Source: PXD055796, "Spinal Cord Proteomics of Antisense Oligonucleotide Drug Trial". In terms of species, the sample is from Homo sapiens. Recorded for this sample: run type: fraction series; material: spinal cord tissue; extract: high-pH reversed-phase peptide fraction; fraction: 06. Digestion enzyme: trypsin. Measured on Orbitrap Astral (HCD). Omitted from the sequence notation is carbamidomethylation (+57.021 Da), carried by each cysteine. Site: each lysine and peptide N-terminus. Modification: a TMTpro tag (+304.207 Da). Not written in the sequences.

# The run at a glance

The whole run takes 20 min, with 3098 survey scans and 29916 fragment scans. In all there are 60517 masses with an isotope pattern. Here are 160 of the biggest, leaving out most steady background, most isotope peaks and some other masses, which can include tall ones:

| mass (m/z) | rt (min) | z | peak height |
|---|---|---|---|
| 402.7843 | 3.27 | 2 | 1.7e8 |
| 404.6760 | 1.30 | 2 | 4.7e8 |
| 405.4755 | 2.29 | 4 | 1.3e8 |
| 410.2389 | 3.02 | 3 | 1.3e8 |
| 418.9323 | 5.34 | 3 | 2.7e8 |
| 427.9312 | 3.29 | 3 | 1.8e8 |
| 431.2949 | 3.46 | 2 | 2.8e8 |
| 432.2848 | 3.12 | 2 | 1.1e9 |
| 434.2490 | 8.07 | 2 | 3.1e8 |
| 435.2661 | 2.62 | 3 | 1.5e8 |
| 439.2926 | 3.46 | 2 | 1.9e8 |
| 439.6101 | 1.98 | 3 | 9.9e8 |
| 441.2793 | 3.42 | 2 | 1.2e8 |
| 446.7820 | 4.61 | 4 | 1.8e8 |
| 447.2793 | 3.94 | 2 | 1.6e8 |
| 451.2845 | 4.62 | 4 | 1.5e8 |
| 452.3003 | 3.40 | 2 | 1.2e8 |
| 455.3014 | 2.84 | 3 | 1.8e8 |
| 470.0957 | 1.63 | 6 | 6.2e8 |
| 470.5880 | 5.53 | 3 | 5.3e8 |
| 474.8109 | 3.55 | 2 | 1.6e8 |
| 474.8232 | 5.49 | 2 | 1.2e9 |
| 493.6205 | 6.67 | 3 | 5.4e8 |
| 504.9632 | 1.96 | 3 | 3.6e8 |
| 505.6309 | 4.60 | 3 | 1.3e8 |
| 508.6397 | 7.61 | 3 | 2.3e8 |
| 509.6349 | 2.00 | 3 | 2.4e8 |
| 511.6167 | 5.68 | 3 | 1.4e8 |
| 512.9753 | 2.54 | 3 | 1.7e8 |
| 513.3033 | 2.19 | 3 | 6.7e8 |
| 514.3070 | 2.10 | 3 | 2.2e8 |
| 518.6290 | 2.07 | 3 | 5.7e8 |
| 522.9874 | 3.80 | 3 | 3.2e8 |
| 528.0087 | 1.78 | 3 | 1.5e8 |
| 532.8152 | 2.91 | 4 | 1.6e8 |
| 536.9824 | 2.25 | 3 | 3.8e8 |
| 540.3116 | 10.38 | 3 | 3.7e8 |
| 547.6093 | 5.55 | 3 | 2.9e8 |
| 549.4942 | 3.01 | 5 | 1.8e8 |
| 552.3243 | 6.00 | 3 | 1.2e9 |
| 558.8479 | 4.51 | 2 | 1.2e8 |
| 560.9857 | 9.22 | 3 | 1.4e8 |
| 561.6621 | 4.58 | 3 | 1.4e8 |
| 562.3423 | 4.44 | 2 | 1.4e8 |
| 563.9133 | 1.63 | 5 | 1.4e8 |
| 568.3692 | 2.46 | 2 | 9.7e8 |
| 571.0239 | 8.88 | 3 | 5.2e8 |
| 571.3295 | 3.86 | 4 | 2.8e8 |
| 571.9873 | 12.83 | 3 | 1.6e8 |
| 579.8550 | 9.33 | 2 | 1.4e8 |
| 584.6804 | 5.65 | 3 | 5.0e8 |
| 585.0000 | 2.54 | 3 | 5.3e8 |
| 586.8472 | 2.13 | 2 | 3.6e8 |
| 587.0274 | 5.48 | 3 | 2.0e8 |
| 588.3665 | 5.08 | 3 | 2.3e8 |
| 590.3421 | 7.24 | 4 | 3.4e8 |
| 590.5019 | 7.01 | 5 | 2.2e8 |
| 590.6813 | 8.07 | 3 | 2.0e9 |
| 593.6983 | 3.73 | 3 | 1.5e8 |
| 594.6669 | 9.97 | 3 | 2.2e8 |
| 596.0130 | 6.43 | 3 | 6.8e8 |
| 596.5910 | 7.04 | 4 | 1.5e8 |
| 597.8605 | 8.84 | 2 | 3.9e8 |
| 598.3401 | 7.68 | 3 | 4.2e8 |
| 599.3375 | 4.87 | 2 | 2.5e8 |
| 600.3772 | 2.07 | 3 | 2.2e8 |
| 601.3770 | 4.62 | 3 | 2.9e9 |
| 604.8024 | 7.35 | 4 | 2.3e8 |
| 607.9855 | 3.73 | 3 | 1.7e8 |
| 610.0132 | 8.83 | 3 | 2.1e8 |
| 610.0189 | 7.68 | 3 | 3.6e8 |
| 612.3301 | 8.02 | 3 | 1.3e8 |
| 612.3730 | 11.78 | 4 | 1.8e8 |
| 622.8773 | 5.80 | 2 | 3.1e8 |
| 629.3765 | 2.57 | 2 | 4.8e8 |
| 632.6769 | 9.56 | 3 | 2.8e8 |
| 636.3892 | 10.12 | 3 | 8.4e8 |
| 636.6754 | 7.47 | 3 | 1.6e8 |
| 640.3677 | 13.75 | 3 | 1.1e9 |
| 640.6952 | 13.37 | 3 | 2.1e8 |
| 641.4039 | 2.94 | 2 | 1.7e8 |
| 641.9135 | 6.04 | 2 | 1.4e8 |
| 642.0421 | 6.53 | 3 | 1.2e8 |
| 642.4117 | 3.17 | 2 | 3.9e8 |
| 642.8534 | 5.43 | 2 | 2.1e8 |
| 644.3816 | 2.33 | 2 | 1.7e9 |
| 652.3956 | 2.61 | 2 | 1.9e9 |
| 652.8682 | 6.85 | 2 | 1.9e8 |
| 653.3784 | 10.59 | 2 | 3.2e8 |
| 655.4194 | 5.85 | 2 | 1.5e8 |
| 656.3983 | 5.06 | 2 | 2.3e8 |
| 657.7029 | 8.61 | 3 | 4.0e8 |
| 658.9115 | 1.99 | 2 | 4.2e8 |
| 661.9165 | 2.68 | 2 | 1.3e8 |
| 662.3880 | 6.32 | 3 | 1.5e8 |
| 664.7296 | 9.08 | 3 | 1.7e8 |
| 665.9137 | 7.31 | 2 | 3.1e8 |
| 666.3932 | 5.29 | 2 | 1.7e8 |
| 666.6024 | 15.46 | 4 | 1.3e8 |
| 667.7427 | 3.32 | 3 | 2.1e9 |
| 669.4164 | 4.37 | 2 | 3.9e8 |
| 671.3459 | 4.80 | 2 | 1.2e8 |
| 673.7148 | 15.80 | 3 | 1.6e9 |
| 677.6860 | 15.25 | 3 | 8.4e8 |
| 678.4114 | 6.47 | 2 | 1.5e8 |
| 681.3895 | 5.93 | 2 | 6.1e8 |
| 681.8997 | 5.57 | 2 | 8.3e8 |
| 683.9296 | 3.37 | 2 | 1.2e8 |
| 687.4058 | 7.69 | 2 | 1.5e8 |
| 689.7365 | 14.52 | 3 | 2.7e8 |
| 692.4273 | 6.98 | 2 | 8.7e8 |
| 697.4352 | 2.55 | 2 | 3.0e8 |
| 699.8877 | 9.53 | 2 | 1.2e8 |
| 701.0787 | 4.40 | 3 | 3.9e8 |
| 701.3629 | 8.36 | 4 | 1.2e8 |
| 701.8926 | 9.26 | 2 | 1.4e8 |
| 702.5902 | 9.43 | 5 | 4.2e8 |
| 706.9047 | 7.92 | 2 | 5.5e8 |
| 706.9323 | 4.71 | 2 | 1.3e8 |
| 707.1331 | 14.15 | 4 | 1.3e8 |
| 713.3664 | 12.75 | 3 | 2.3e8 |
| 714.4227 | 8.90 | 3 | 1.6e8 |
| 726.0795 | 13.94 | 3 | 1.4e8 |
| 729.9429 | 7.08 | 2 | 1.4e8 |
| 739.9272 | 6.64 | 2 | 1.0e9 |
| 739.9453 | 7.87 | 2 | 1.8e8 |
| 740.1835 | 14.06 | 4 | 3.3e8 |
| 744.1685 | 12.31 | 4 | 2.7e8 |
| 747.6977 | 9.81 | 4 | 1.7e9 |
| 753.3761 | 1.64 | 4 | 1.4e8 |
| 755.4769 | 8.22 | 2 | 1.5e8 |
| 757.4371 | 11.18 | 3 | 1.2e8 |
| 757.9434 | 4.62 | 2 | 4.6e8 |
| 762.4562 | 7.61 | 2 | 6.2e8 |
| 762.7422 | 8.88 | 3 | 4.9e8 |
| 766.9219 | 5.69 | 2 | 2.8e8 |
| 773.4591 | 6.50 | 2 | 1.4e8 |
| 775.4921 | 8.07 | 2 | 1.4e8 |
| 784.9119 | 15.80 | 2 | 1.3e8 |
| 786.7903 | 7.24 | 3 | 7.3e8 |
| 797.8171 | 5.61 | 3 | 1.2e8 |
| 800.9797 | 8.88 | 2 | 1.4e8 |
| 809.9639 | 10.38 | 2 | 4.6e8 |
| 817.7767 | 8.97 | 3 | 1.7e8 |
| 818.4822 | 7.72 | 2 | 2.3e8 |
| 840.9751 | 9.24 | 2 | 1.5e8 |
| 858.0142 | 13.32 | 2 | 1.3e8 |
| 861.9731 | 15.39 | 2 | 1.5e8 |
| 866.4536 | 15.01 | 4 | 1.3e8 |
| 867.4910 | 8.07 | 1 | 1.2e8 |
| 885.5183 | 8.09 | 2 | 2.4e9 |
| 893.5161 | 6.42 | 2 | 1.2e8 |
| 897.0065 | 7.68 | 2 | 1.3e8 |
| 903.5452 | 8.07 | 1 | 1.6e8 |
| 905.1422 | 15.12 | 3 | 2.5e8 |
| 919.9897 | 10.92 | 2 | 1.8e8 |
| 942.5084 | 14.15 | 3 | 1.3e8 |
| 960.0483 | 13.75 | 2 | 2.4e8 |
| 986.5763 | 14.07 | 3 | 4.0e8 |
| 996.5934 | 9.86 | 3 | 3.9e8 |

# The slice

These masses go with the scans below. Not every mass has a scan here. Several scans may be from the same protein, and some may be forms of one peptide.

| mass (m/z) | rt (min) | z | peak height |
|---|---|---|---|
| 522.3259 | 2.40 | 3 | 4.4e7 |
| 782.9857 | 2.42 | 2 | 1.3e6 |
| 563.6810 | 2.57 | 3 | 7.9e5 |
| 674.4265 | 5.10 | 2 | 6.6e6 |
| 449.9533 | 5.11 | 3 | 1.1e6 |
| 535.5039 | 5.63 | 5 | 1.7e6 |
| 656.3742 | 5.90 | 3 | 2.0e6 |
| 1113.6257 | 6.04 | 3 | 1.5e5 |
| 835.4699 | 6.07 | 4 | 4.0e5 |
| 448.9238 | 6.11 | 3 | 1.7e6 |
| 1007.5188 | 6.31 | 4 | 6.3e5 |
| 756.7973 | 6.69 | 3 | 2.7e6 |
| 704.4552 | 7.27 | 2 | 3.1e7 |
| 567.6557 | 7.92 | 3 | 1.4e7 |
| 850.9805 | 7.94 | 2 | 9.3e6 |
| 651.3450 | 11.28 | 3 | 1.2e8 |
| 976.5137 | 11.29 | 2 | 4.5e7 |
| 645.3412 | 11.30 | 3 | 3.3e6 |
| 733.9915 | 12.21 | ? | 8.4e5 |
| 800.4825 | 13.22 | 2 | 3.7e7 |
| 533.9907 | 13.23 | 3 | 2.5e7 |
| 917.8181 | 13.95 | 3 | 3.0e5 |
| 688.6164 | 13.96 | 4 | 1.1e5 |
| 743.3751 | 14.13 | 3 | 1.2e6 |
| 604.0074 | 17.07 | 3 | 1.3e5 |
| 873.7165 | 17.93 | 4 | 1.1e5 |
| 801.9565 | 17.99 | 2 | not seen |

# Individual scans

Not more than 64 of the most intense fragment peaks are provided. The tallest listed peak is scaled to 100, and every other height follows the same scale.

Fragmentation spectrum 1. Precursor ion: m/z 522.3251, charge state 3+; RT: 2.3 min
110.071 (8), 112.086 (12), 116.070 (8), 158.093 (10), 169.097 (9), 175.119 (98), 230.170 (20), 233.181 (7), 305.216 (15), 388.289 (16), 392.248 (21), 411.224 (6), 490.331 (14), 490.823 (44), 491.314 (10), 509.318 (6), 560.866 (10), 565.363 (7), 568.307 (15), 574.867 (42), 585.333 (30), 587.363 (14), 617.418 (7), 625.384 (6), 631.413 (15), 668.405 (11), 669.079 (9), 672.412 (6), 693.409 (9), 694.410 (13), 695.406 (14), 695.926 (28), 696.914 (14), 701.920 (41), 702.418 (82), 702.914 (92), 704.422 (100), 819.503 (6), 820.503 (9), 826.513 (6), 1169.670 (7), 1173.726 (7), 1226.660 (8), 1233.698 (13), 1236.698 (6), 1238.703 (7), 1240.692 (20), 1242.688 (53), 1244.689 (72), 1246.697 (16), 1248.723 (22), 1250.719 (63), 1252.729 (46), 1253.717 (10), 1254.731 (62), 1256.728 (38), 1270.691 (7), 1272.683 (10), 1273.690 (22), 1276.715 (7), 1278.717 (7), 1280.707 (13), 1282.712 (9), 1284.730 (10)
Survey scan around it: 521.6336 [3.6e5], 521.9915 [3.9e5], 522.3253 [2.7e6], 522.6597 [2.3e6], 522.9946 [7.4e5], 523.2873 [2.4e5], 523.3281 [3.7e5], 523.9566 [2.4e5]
Suggested sequence: SVGKPALER
Probability correct: 99%
From: Dipeptidyl peptidase 3 (DPP3, Q9NY33)
Fragment ions: 175.119 y1, 490.823 b4^2, 574.867 b6^2, 585.333 y5, 695.926 b8^2, 392.248 b1, 568.307 y5-NH3, 305.216 intact tag, 631.413 b7^2, 587.363 y8^2, 112.086 R-NH3 immonium, 491.314 b2, 158.093 y1-NH3, 1173.726 y8, 509.318 y6^2, 411.224 internal PALE

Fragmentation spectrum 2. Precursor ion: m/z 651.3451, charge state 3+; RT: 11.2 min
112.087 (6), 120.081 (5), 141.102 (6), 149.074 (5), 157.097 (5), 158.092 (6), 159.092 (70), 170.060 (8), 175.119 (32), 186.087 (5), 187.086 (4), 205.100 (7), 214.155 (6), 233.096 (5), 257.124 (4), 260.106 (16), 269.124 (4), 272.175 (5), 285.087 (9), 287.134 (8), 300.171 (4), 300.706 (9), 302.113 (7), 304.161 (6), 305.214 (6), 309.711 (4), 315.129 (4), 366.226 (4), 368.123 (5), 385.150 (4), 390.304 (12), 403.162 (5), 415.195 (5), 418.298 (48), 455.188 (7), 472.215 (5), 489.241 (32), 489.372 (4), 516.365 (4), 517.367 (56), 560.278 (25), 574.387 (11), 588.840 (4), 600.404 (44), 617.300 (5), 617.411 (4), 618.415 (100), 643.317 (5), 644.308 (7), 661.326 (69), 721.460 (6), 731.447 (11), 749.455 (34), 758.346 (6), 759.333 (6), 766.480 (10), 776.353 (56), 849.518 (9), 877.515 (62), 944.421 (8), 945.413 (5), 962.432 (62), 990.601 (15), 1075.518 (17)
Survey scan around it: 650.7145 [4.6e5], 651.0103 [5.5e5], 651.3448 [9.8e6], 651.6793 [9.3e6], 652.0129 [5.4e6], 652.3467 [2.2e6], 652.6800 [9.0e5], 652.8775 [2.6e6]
Suggested sequence: LVTMQIWDTAGQER
Probability correct: 99%
From: Ras-related protein Rab-7a (RAB7A, P51149)
Fragment ions: 618.415 b3, 159.092 W immonium, 661.326 y6, 877.515 b5, 962.432 y8, 776.353 y7, 517.367 b2, 418.298 b1, 600.404 b3-H2O, 749.455 b4, 489.241 y4, 175.119 y1, 560.278 y5, 1075.518 y9, 260.106 internal MQ, 990.601 b6, 390.304 a1, 731.447 b4-H2O, 849.518 a5, 287.134 y2-NH3, 944.421 y8-H2O, 302.113 internal WD, 205.100 internal TM-CO, 112.087 R-NH3 immonium, 758.346 y7-H2O, 759.333 y7-NH3, 305.214 intact tag, 158.092 y1-NH3, 721.460 a4, 304.161 y2, 403.162 internal WDT, 945.413 y8-NH3, 472.215 y4-NH3, 186.087 internal GQ, 233.096 internal TM, 272.175 internal IW-CO, 415.195 y3-NH3, 643.317 y6-H2O, 315.129 internal GQE, 385.150 internal WDT-H2O, 300.171 internal IW, 257.124 internal AGQ, 489.372 a2

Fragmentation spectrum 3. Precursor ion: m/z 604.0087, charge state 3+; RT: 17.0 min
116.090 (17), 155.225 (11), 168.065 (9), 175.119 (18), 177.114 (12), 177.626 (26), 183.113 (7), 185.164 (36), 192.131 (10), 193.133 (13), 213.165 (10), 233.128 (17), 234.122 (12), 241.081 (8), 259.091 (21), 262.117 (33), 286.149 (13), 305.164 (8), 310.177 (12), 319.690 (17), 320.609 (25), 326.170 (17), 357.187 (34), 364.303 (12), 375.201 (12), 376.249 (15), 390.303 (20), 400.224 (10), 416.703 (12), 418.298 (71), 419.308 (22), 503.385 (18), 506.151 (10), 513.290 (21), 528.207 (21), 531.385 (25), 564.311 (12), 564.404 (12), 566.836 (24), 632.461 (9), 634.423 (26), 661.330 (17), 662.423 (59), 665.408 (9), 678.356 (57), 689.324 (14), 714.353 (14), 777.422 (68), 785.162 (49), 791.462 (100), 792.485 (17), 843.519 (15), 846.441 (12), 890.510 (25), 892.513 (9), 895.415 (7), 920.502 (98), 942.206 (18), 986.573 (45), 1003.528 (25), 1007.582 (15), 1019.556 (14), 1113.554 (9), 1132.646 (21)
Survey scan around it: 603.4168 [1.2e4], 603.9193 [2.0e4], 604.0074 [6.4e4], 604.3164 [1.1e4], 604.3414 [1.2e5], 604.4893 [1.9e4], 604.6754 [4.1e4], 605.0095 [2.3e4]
Suggested sequence: LLMEELVNFIER
Probability correct: 99%
From: Integrator complex subunit 9 (INTS9, Q9NV88)
Fragment ions: 791.462 b4, 920.502 b5, 418.298 b1, 777.422 y6, 662.423 b3, 678.356 y5, 262.117 internal NF, 634.423 a3, 890.510 y7, 531.385 b2, 259.091 internal EE, 1132.646 b7, 390.303 a1, 175.119 y1, 503.385 a2, 661.330 y5-NH3, 1019.556 y8, 286.149 y2-H2O, 234.122 internal NF-CO, 375.201 internal NFI, 564.311 y4, 400.224 y3-NH3, 892.513 a5, 241.081 internal EE-H2O

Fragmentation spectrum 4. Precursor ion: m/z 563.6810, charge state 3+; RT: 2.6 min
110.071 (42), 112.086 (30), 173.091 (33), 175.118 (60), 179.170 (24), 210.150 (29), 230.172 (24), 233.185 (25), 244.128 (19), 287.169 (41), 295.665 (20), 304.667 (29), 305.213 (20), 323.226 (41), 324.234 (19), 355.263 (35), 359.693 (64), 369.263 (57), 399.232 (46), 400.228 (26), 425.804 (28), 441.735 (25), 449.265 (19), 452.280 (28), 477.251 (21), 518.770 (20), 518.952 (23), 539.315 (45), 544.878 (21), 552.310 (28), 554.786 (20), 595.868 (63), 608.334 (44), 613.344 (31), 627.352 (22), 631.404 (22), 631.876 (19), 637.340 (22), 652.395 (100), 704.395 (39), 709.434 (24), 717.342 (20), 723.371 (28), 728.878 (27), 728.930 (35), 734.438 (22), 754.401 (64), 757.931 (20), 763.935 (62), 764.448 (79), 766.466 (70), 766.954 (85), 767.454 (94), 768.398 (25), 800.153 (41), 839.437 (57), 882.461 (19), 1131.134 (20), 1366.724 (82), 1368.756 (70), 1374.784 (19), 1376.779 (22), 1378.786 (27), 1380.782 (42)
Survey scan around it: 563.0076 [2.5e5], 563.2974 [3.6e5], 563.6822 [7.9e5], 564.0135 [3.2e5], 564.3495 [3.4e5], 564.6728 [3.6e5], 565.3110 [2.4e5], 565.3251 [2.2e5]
Suggested sequence: KLPENVQPR
Probability correct: 90%
From: Coiled-coil and C2 domain-containing protein 2A (CC2D2A, Q9P2K1)
Fragment ions: 595.868 b5^2, 175.118 y1, 369.263 b1^2, 839.437 y7, 613.344 y5, 112.086 R-NH3 immonium, 425.804 b2^2, 400.228 y3, 709.434 b7^2, 305.213 intact tag

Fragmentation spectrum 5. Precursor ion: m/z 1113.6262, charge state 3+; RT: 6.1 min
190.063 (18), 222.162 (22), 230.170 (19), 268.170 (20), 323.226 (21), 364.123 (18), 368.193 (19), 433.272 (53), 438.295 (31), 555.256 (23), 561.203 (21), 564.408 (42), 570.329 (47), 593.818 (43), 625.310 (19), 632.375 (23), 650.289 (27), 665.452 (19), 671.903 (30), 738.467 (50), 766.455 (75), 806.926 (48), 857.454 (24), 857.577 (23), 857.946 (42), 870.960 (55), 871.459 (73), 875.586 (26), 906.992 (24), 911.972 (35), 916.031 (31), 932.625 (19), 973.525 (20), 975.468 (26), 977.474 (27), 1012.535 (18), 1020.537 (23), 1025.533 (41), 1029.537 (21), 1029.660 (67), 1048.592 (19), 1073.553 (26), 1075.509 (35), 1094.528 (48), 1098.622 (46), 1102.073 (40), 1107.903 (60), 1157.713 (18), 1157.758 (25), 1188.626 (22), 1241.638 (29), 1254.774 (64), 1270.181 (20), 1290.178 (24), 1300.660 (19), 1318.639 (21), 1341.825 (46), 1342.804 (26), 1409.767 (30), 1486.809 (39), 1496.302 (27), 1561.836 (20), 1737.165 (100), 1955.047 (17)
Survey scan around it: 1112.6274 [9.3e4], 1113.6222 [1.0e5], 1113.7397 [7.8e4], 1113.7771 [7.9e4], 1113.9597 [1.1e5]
Suggested sequence: QHPVPPPAQNQNQVRSPGAPGPLTLK picked at isotope +2
Probability correct: 30%
Other candidates: QHPVPPPAQNQNQ(+0.98)VRSPGAPGPLTLK picked at isotope +1 (prob. 25%); QHPVPPPAQN(+0.98)QNQVRSPGAPGPLTLK picked at isotope +1 (prob. 15%); QHPVPPPAQNQN(+0.98)QVRSPGAPGPLTLK picked at isotope +1 (prob. 15%)
A deamidated peptide is hard to tell from a heavier isotope of the unmodified one.
From: Zyxin (ZYX, Q15942)
Fragment ions (first sequence): 766.455 b4, 871.459 b13^2+i, 1029.660 y7, 1254.774 y10, 870.960 b13^2, 433.272 b1, 806.926 b12^2, 570.329 b2, 1341.825 y11, 564.408 y2, 911.972 b14-NH3^2, 438.295 y5^2, 875.586 y5, 857.577 y5-H2O, 665.452 y3, 932.625 y6, 1157.713 y9

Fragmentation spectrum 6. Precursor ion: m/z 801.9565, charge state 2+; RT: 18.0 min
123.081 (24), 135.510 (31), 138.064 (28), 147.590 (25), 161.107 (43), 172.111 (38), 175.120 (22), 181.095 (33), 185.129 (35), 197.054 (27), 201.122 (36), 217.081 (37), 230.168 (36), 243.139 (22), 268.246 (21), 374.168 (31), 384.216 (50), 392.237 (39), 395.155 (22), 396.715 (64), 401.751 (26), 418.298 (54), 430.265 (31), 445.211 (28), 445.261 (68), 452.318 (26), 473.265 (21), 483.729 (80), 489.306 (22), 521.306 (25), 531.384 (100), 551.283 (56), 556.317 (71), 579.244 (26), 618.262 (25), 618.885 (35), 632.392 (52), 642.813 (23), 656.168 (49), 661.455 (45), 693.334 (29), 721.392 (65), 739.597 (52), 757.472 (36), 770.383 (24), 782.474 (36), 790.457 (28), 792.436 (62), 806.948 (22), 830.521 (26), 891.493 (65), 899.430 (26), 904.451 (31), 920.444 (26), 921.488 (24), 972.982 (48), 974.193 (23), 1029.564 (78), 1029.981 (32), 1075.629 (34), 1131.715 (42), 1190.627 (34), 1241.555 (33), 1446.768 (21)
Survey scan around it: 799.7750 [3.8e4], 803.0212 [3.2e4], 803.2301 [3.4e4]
Suggested sequence: unknown

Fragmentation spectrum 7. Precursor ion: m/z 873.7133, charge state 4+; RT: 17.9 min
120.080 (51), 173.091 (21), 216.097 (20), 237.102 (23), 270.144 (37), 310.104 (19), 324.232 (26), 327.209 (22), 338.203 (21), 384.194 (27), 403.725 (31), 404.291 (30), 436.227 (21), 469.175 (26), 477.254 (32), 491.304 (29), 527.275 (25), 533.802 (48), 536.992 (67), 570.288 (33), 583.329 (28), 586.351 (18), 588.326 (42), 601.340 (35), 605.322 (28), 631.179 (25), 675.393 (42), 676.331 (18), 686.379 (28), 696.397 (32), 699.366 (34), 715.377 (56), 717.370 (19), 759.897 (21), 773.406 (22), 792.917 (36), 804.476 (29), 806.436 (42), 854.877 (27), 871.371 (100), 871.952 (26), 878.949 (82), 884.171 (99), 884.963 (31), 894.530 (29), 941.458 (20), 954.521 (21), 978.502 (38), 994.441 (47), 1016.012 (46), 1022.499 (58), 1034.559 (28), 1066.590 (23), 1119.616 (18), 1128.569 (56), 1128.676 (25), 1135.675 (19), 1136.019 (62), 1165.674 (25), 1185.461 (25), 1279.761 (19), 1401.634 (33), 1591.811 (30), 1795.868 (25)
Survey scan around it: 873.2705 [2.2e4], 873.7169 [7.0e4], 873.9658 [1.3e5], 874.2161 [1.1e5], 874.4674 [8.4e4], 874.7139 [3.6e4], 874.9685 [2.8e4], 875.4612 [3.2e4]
Suggested sequence: LEQMFLVALADTVATTSTELDESRDK
Probability correct: 90%
From: DmX-like protein 2 (DMXL2, Q8TDJ6)
Fragment ions: 878.949 y13^2, 1128.569 y18^2, 120.080 F immonium, 675.393 b3, 806.436 b4, 792.917 y11^2, 527.275 y6^2, 1165.674 b7, 1066.590 b6

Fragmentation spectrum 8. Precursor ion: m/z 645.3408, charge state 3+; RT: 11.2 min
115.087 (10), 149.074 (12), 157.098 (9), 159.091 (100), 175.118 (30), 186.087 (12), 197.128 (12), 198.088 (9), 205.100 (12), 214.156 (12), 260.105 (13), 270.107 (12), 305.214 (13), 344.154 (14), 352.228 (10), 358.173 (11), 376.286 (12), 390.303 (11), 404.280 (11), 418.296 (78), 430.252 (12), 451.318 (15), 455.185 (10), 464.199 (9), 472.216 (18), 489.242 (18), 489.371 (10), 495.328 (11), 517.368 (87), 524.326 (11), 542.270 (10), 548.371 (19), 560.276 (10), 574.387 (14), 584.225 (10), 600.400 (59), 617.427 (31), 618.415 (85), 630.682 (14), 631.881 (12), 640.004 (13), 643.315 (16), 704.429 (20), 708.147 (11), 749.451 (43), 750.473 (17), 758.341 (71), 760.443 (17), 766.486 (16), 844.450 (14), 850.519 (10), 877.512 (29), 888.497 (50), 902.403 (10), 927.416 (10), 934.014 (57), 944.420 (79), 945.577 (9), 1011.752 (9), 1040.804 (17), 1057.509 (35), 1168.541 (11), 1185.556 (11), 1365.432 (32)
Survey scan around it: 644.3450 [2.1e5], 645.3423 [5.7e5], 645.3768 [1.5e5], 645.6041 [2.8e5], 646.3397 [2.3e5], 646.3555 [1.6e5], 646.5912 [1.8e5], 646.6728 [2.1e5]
Against scan 2, this peptide measures about 18.01 Da lighter. Shared peaks include scan 2's b1, b2, b3, b4, b5, y1, y4 and y5. Shifted by that mass: scan 2's y6 to 643.315, y7 to 758.341, y8 to 944.420, y9 to 1057.509.
Suggested sequence: LVTMQIWDT(-18.01)AGQER
Probability correct: 85%
From: Ras-related protein Rab-7a (RAB7A, P51149)
Fragment ions: 159.091 W immonium, 517.368 b2, 618.415 b3, 944.420 y8, 418.296 b1, 758.341 y7, 600.400 b3-H2O, 749.451 b4, 1057.509 y9, 175.118 y1, 877.512 b5, 472.216 y4-NH3, 489.242 y4, 643.315 y6, 260.105 internal MQ, 305.214 intact tag, 186.087 internal GQ, 270.107 internal DT(-18.01)A, 1168.541 y10-NH3, 1185.556 y10, 390.303 a1, 560.276 y5, 489.371 a2, 542.270 y5-H2O, 464.199 y8-NH3^2

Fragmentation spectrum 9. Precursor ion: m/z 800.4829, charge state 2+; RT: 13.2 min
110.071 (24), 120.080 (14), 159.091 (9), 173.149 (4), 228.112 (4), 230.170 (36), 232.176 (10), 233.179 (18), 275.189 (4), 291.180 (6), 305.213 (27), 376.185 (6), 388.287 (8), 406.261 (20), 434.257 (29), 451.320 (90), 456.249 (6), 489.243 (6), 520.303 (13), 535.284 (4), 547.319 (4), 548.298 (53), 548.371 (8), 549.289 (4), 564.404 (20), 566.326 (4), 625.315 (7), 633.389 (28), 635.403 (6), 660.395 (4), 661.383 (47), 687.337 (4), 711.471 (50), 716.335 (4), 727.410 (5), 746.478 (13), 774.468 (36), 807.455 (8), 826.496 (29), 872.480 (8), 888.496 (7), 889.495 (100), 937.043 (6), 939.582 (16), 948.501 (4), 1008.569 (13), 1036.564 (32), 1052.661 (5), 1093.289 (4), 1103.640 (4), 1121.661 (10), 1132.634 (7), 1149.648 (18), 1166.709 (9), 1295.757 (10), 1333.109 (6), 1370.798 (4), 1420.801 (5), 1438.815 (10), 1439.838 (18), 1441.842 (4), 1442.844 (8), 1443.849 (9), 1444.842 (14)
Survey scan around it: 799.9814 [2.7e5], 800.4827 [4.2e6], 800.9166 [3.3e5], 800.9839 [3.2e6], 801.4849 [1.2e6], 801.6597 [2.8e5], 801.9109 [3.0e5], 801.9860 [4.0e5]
Suggested sequence: ENLLDFIK
Probability correct: 99%
From: Protein disulfide-isomerase (P4HB, P07237)
Fragment ions: 889.495 b5, 451.320 y1, 548.298 b2, 711.471 y3, 661.383 b3, 774.468 b4, 1036.564 b6, 434.257 b1, 826.496 y4, 633.389 a3, 305.213 intact tag, 406.261 a1, 564.404 y2, 1149.648 b7, 939.582 y5, 120.080 F immonium, 1008.569 a6, 520.303 a2, 1166.709 y7, 376.185 internal LDF, 1052.661 y6

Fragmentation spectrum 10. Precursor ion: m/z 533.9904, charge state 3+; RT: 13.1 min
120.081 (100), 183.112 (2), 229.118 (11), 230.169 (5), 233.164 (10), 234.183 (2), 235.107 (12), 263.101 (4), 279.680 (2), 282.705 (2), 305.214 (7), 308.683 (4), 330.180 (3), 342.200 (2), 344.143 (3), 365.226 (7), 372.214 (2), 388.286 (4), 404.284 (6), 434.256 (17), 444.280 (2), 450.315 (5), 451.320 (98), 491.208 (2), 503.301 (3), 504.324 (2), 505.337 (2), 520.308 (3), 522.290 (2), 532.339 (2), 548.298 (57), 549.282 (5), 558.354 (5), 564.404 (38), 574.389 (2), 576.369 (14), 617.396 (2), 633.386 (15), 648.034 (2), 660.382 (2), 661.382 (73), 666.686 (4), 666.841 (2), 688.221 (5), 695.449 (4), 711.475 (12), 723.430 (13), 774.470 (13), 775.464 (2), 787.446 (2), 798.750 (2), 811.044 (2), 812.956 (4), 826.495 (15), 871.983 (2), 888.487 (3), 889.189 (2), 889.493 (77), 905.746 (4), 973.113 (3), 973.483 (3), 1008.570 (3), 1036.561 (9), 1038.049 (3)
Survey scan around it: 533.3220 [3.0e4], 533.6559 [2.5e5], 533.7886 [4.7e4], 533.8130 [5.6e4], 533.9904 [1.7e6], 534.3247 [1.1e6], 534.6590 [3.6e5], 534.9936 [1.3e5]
The same neutral mass as scan 9, in a different charge state and at about the same time. The peaks in common include that scan's b3, b4, b5, b6, y1, y2, y3 and y4.
Suggested sequence: ENLLDFIK
Probability correct: 99%
From: Protein disulfide-isomerase (P4HB, P07237)
Fragment ions: 120.081 F immonium, 451.320 y1, 889.493 b5, 661.382 b3, 548.298 b2, 564.404 y2, 434.256 b1, 633.386 a3, 826.495 y4, 774.470 b4, 235.107 internal DF-CO, 711.475 y3, 229.118 internal LD, 1036.561 b6, 305.214 intact tag, 263.101 internal DF, 1008.570 a6, 520.308 a2, 342.200 internal LLD, 282.705 y2^2

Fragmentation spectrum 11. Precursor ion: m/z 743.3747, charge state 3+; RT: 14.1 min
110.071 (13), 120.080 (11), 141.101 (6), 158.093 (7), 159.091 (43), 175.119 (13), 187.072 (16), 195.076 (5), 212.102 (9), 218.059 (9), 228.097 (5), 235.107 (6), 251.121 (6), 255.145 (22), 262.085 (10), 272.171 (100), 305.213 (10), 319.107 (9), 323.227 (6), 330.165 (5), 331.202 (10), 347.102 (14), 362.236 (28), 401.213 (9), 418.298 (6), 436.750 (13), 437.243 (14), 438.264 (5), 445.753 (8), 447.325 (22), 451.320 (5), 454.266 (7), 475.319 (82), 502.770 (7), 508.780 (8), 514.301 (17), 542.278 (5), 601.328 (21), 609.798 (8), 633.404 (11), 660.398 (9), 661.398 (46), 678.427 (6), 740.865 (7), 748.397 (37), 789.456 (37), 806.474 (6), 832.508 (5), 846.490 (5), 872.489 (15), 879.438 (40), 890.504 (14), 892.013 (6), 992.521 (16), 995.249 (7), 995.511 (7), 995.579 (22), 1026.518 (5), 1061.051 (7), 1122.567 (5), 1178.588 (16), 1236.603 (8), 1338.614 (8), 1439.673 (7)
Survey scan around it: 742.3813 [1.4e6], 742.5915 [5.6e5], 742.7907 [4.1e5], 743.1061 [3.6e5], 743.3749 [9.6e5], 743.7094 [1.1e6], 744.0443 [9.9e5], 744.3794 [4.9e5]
Suggested sequence: GLWQTCGELMFSLEPR
Probability correct: 99%
From: Dipeptidyl peptidase 3 (DPP3, Q9NY33)
Fragment ions: 272.171 y2, 475.319 b2, 661.398 b3, 159.091 W immonium, 879.438 y7, 789.456 b4, 748.397 y6, 362.236 b1, 255.145 y2-NH3, 447.325 a2, 601.328 y5, 514.301 y4, 1178.588 y10, 992.521 y8, 187.072 internal GE, 872.489 b5-H2O, 890.504 b5, 347.102 internal CGE, 175.119 y1, 633.404 a3, 120.080 F immonium, 305.213 intact tag, 262.085 internal TC, 401.213 y3, 218.059 internal CG, 319.107 internal TCG, 1338.614 y11, 1236.603 b8, 158.093 y1-NH3, 1439.673 y12, 235.107 internal FS, 330.165 internal SLE

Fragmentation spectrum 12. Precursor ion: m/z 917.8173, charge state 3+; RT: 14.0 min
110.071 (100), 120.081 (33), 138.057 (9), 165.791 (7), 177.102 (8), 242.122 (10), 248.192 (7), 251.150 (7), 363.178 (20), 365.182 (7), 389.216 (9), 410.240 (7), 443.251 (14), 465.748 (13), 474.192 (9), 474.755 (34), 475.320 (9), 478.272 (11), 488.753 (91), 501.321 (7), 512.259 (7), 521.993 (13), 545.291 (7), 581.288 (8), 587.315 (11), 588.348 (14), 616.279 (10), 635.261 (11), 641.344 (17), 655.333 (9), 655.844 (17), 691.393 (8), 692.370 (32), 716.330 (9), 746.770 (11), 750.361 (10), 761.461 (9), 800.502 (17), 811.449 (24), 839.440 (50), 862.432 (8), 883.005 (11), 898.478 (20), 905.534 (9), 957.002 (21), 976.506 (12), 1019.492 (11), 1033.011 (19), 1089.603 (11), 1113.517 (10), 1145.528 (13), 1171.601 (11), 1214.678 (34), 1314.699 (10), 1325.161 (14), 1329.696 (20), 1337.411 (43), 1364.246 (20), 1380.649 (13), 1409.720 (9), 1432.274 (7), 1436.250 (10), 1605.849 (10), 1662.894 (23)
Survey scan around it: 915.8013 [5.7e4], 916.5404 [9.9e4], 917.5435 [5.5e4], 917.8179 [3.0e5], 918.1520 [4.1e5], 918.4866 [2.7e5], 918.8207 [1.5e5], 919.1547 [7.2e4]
Suggested sequence: AVCGFHLGYLDGEVELVSGVVAR
Probability correct: 99%
From: Synaptic vesicle membrane protein VAT-1 homolog (VAT1, Q99536)
Fragment ions: 110.071 H immonium, 488.753 b6^2, 839.440 b5, 1214.678 y12, 120.081 F immonium, 692.370 b4, 811.449 a5, 1662.894 y16, 957.002 y18^2, 1329.696 y13, 1033.011 b16^2, 800.502 y8, 588.348 y6, 976.506 b6, 1089.603 b7, 1605.849 y15, 475.320 b2, 655.333 b9^2, 862.432 b13^2, 545.291 b7^2, 501.321 y5, 251.150 internal HL

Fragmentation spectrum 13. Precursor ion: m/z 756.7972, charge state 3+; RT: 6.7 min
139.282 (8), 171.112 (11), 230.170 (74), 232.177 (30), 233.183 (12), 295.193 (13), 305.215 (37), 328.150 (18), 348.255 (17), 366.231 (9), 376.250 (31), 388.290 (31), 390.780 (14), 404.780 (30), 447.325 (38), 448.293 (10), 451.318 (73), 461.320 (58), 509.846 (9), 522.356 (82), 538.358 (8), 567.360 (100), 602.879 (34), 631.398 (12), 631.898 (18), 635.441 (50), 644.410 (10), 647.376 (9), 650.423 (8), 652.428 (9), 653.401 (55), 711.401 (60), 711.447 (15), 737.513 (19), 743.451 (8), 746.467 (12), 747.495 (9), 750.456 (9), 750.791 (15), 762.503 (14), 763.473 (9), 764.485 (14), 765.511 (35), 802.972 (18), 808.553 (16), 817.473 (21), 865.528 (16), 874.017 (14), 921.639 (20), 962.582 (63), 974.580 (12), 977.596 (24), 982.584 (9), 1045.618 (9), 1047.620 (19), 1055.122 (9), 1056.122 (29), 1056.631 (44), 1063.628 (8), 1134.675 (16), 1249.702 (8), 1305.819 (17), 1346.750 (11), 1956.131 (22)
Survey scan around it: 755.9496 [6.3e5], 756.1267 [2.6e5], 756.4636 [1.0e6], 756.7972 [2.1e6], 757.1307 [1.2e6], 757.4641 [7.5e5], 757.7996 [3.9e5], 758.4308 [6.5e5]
Suggested sequence: AKLPDATPTELAK picked at isotope +1
Probability correct: 99%
From: Vitamin D-binding protein (GC, P02774)
Fragment ions: 567.360 b5^2, 522.356 y2, 451.318 y1, 962.582 y6, 461.320 b3^2, 653.401 b7^2, 635.441 y3, 305.215 intact tag, 602.879 b6^2, 376.250 b1, 404.780 b2^2, 921.639 b3, 328.150 internal PTE, 348.255 a1, 808.553 b2, 1134.675 y8, 865.528 y5, 750.791 precursor-NH3^3, 764.485 y4, 746.467 y4-H2O, 1346.750 y10, 509.846 b4^2, 1045.618 y7-H2O, 750.456 precursor-H2O^3, 743.451 b9-H2O^2, 1249.702 y9, 1063.628 y7

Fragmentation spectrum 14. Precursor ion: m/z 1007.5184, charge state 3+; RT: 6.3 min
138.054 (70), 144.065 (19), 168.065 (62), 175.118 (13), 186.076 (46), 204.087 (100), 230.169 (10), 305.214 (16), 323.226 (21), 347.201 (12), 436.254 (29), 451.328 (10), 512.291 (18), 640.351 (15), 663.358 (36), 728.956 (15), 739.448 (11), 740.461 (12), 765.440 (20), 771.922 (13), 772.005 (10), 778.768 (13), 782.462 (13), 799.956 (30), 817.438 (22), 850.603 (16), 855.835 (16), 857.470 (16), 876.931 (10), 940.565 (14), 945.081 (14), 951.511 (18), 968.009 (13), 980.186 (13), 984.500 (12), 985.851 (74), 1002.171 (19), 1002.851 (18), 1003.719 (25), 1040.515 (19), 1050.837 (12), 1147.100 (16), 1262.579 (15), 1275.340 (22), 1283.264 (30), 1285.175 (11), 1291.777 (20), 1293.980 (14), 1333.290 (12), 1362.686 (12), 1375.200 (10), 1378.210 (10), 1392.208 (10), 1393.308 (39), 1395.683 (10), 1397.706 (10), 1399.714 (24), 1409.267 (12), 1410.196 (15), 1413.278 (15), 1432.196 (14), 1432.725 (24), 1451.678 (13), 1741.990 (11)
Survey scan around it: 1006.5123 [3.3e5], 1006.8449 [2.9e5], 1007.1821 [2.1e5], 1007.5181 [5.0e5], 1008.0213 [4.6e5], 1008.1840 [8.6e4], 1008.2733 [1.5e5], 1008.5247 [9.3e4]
Suggested sequence: unassigned

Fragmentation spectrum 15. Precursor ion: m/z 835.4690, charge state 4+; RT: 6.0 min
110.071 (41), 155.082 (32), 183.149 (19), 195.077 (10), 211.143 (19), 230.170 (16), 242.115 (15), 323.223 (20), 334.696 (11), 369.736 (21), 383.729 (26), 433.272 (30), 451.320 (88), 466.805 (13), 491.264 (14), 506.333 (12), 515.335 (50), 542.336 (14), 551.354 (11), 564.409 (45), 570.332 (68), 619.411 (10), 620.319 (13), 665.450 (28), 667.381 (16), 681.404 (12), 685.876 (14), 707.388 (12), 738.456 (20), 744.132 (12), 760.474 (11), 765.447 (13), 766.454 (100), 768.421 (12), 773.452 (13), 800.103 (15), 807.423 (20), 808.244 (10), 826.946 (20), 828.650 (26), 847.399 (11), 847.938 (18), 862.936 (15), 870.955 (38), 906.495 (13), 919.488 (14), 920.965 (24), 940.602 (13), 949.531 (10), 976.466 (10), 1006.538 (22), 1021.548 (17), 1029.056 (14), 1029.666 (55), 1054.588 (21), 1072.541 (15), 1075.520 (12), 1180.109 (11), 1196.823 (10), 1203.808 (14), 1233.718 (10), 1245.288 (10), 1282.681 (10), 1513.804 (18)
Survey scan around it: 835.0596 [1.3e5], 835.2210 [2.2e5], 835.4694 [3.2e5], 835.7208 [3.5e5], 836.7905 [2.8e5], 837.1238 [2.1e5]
Suggested sequence: QHPVPPPAQNQN(+0.98)QVRSPGAPGPLTLK picked at isotope +1
Probability correct: 65%
Other candidates: QHPVPPPAQNQ(+0.98)NQVRSPGAPGPLTLK picked at isotope +1 (prob. 10%); QHPVPPPAQN(+0.98)QNQVRSPGAPGPLTLK picked at isotope +1 (prob. 5%)
From: Zyxin (ZYX, Q15942)
Fragment ions (first sequence): 766.454 b4, 451.320 y1, 570.332 b2, 1029.666 y7, 515.335 y7^2, 564.409 y2, 110.071 H immonium, 155.082 internal PG, 433.272 b1, 665.450 y3, 383.729 b4^2, 807.423 b12^2, 738.456 a4, 211.143 internal PL, 183.149 internal PL-CO, 667.381 b3, 862.936 b13-NH3^2, 242.115 internal SPG, 685.876 b10^2, 542.336 a2, 491.264 internal PPPAQ, 466.805 y6^2, 506.333 y7-H2O^2

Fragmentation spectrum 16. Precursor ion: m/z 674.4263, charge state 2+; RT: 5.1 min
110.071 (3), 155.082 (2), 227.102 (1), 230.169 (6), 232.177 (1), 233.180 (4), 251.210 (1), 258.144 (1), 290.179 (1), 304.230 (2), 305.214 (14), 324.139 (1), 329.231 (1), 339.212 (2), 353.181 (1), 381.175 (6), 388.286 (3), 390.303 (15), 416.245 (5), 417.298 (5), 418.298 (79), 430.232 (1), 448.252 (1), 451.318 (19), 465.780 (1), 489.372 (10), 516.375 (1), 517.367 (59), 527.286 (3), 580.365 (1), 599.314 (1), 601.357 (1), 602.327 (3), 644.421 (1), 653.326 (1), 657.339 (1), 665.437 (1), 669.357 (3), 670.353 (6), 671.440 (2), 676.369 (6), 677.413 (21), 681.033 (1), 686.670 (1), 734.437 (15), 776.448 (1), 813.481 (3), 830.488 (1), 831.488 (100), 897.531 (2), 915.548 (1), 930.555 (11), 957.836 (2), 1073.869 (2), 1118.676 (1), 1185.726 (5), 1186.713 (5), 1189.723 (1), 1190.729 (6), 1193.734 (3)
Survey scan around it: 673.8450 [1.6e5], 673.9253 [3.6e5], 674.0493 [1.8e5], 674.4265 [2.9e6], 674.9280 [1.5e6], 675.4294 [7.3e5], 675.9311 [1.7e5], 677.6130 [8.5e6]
Suggested sequence: LVPGPEK
Probability correct: 99%
From: Synaptic vesicle membrane protein VAT-1 homolog (VAT1, Q99536)
Fragment ions: 831.488 y5, 418.298 b1, 517.367 b2, 677.413 y3, 451.318 y1, 390.303 a1, 734.437 y4, 305.214 intact tag, 930.555 y6, 489.372 a2, 381.175 internal PGPE, 416.245 y5^2, 813.481 y5-H2O, 155.082 internal PG, 671.440 b4, 897.531 b6, 580.365 y2, 227.102 internal PE, 465.780 y6^2

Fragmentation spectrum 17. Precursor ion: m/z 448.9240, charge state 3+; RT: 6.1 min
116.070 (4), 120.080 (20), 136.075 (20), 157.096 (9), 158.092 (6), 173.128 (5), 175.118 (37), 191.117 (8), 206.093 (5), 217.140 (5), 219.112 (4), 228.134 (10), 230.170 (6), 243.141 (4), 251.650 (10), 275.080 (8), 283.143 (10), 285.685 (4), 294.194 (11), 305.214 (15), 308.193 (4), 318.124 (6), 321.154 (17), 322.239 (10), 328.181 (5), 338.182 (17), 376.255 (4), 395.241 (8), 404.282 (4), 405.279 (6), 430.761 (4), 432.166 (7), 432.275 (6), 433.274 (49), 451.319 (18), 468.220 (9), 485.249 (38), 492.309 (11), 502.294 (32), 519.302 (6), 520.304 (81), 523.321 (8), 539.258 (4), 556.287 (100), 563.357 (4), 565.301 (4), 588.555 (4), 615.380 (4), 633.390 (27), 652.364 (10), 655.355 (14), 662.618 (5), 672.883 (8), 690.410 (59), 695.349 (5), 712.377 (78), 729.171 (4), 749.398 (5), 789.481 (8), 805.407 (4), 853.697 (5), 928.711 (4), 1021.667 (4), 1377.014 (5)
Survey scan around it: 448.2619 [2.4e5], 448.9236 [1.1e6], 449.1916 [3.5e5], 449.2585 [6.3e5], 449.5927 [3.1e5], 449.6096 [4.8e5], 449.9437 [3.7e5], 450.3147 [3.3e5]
Suggested sequence: QSLGVAFYR
Probability correct: 99%
From: Ras-related protein Rab-7a (RAB7A, P51149)
Fragment ions: 556.287 y4, 520.304 b2, 712.377 y6, 690.410 b4, 433.274 b1, 485.249 y3, 175.118 y1, 502.294 b2-H2O, 633.390 b3, 120.080 F immonium, 136.075 Y immonium, 321.154 y2-NH3, 338.182 y2, 305.214 intact tag, 655.355 y5, 492.309 a2, 228.134 internal GVA, 157.096 internal GV, 468.220 y3-NH3, 789.481 b5, 672.883 precursor^2, 191.117 internal AF-CO, 158.092 y1-NH3, 405.279 a1, 328.181 y5^2, 695.349 y6-NH3, 615.380 b3-H2O, 219.112 internal AF, 539.258 y4-NH3

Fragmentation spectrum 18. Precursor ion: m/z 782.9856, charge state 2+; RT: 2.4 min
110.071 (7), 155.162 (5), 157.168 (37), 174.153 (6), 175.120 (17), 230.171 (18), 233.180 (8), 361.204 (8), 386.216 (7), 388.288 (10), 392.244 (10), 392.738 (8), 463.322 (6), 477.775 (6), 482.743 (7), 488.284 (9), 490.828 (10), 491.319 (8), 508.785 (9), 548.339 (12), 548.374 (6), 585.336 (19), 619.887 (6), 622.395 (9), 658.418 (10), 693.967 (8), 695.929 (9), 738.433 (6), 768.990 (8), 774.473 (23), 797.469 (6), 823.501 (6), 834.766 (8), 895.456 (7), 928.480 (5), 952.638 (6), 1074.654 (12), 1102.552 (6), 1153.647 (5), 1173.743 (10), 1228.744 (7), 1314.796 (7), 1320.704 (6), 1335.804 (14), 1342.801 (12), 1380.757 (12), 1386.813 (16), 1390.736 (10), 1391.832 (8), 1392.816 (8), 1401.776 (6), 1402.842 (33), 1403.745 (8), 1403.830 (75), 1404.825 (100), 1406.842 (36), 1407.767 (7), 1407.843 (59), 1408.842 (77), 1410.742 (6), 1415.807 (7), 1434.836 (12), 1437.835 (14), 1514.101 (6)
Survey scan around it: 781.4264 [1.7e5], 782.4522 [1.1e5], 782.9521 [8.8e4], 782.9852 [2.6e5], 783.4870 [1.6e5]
The same neutral mass as scan 1, in a different charge state and at about the same time. Shared peaks include scan 1's b1, b2, b4^2, b8^2, y1, y5 and y8.
Suggested sequence: SVGKPALER
Probability correct: 99%
From: Dipeptidyl peptidase 3 (DPP3, Q9NY33)
Fragment ions: 774.473 precursor-NH3^2, 585.336 y5, 175.120 y1, 548.339 b3, 1074.654 y7, 490.828 b4^2, 392.244 b1, 1173.743 y8, 695.929 b8^2, 622.395 b7-H2O^2, 488.284 y4, 491.319 b2, 463.322 a2

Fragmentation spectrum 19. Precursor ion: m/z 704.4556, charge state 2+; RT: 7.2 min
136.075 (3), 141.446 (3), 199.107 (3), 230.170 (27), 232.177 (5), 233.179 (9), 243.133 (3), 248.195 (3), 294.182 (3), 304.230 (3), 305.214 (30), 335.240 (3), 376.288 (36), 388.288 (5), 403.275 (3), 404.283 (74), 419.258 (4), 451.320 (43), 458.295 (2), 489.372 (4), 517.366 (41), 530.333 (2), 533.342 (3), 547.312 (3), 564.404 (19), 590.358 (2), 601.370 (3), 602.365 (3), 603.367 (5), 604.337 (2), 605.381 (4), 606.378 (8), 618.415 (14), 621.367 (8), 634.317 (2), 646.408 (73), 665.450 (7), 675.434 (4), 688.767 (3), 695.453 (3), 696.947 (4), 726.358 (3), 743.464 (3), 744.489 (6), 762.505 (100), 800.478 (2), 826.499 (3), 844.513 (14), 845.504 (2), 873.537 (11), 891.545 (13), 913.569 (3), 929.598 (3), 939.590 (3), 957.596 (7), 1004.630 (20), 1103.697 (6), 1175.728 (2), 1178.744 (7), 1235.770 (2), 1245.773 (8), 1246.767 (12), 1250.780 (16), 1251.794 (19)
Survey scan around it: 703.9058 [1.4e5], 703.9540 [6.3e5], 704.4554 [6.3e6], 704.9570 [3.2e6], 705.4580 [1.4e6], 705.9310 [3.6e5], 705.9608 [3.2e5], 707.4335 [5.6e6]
Suggested sequence: VLEPTLK
Probability correct: 99%
From: Vitamin D-binding protein (GC, P02774)
Fragment ions: 762.505 y4, 404.283 b1, 646.408 b3, 451.320 y1, 517.366 b2, 376.288 a1, 305.214 intact tag, 1004.630 y6, 564.404 y2, 844.513 b5, 618.415 a3, 891.545 y5, 873.537 y5-H2O, 957.596 b6, 665.450 y3, 744.489 y4-H2O, 489.372 a2, 826.499 b5-H2O, 743.464 b4, 929.598 a6, 695.453 precursor-H2O^2, 939.590 b6-H2O, 199.107 internal PT, 243.133 internal LE

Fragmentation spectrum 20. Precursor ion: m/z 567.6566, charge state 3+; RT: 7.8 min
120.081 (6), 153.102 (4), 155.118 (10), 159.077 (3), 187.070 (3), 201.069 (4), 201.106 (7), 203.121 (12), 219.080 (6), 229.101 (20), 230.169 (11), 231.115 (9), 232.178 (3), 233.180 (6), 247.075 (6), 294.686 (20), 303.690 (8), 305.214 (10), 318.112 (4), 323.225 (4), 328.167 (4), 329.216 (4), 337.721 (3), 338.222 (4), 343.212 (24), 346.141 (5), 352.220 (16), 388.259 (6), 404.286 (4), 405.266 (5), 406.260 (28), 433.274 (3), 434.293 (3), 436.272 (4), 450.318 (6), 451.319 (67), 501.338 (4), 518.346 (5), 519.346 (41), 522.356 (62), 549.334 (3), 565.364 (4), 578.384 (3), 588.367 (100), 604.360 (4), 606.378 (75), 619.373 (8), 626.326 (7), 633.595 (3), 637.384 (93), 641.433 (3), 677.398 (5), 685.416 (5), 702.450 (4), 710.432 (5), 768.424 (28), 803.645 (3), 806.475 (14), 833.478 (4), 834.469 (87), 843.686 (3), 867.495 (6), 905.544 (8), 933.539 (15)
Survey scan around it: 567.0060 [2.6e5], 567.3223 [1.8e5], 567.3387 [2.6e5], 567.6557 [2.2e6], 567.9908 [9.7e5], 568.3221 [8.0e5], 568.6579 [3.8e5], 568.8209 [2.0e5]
Suggested sequence: TISPMVMDAK
Probability correct: 99%
From: Vinculin (VCL, P18206)
Fragment ions: 588.367 b3-H2O, 637.384 y3, 834.469 b5, 606.378 b3, 451.319 y1, 522.356 y2, 519.346 b2, 406.260 b1, 768.424 y4, 229.101 internal PM, 933.539 b6, 806.475 a5, 203.121 internal MV-CO, 305.214 intact tag, 231.115 internal MV, 905.544 a6, 619.373 y3-H2O, 201.106 internal PM-CO, 867.495 y5, 219.080 internal MD-CO, 247.075 internal MD, 685.416 b4-H2O, 346.141 internal VMD, 318.112 internal MDA, 501.338 b2-H2O, 328.167 internal PMV, 434.293 y1-NH3, 187.070 internal DA, 578.384 a3, 159.077 internal DA-CO

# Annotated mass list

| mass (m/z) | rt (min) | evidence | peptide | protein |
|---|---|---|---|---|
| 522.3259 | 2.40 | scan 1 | SVGKPALER | DPP3 |
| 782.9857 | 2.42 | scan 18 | SVGKPALER | DPP3 |
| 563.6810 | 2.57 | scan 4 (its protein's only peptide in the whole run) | KLPENVQPR | CC2D2A (rests on one peptide) |
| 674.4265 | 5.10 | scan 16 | LVPGPEK | VAT1 |
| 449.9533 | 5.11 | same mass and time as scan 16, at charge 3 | LVPGPEK | VAT1 |
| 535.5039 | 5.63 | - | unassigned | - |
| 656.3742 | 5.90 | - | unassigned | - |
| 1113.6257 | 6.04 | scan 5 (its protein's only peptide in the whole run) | QHPVPPPAQNQNQVRSPGAPGPLTLK picked at isotope +2 (uncertain) | ZYX (rests on one peptide) |
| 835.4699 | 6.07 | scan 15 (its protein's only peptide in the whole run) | QHPVPPPAQNQN(+0.98)QVRSPGAPGPLTLK picked at isotope +1 (uncertain) | ZYX (rests on one peptide) |
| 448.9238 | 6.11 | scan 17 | QSLGVAFYR | RAB7A |
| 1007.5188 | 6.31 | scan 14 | unassigned | - |
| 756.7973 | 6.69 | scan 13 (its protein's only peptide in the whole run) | AKLPDATPTELAK picked at isotope +1 | GC (rests on one peptide) |
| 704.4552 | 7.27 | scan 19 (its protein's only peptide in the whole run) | VLEPTLK | GC (rests on one peptide) |
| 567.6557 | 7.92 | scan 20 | TISPMVMDAK | VCL |
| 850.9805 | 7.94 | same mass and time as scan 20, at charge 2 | TISPMVMDAK | VCL |
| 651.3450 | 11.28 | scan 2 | LVTMQIWDTAGQER | RAB7A |
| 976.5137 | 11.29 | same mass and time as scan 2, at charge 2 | LVTMQIWDTAGQER | RAB7A |
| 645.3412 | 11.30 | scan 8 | LVTMQIWDT(-18.01)AGQER | RAB7A |
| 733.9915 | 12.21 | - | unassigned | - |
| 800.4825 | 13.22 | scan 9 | ENLLDFIK | P4HB |
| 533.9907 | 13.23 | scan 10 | ENLLDFIK | P4HB |
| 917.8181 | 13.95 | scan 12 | AVCGFHLGYLDGEVELVSGVVAR | VAT1 |
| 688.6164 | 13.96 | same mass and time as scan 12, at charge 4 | AVCGFHLGYLDGEVELVSGVVAR | VAT1 |
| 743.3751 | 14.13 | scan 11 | GLWQTCGELMFSLEPR | DPP3 |
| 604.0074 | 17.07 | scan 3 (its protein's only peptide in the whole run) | LLMEELVNFIER | INTS9 (rests on one peptide) |
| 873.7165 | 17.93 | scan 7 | LEQMFLVALADTVATTSTELDESRDK | DMXL2 |
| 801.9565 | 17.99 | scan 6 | unassigned | - |

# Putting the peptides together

- Scans 1, 11 and 18: 2 peptides of Dipeptidyl peptidase 3 (DPP3, Q9NY33). These scans cover residues 142-157 and 612-620 of its 737 residues.
- Scans 2, 8 and 17: 2 peptides of Ras-related protein Rab-7a (RAB7A, P51149). These scans cover residues 56-69 and 71-79 of its 207 residues.
- Scans 12 and 16: 2 peptides of Synaptic vesicle membrane protein VAT-1 homolog (VAT1, Q99536). These scans cover residues 322-344 and 385-391 of its 393 residues.
- Scans 13 and 19: 2 peptides of Vitamin D-binding protein (GC, P02774). These scans cover residues 364-370 and 428-440 of its 474 residues.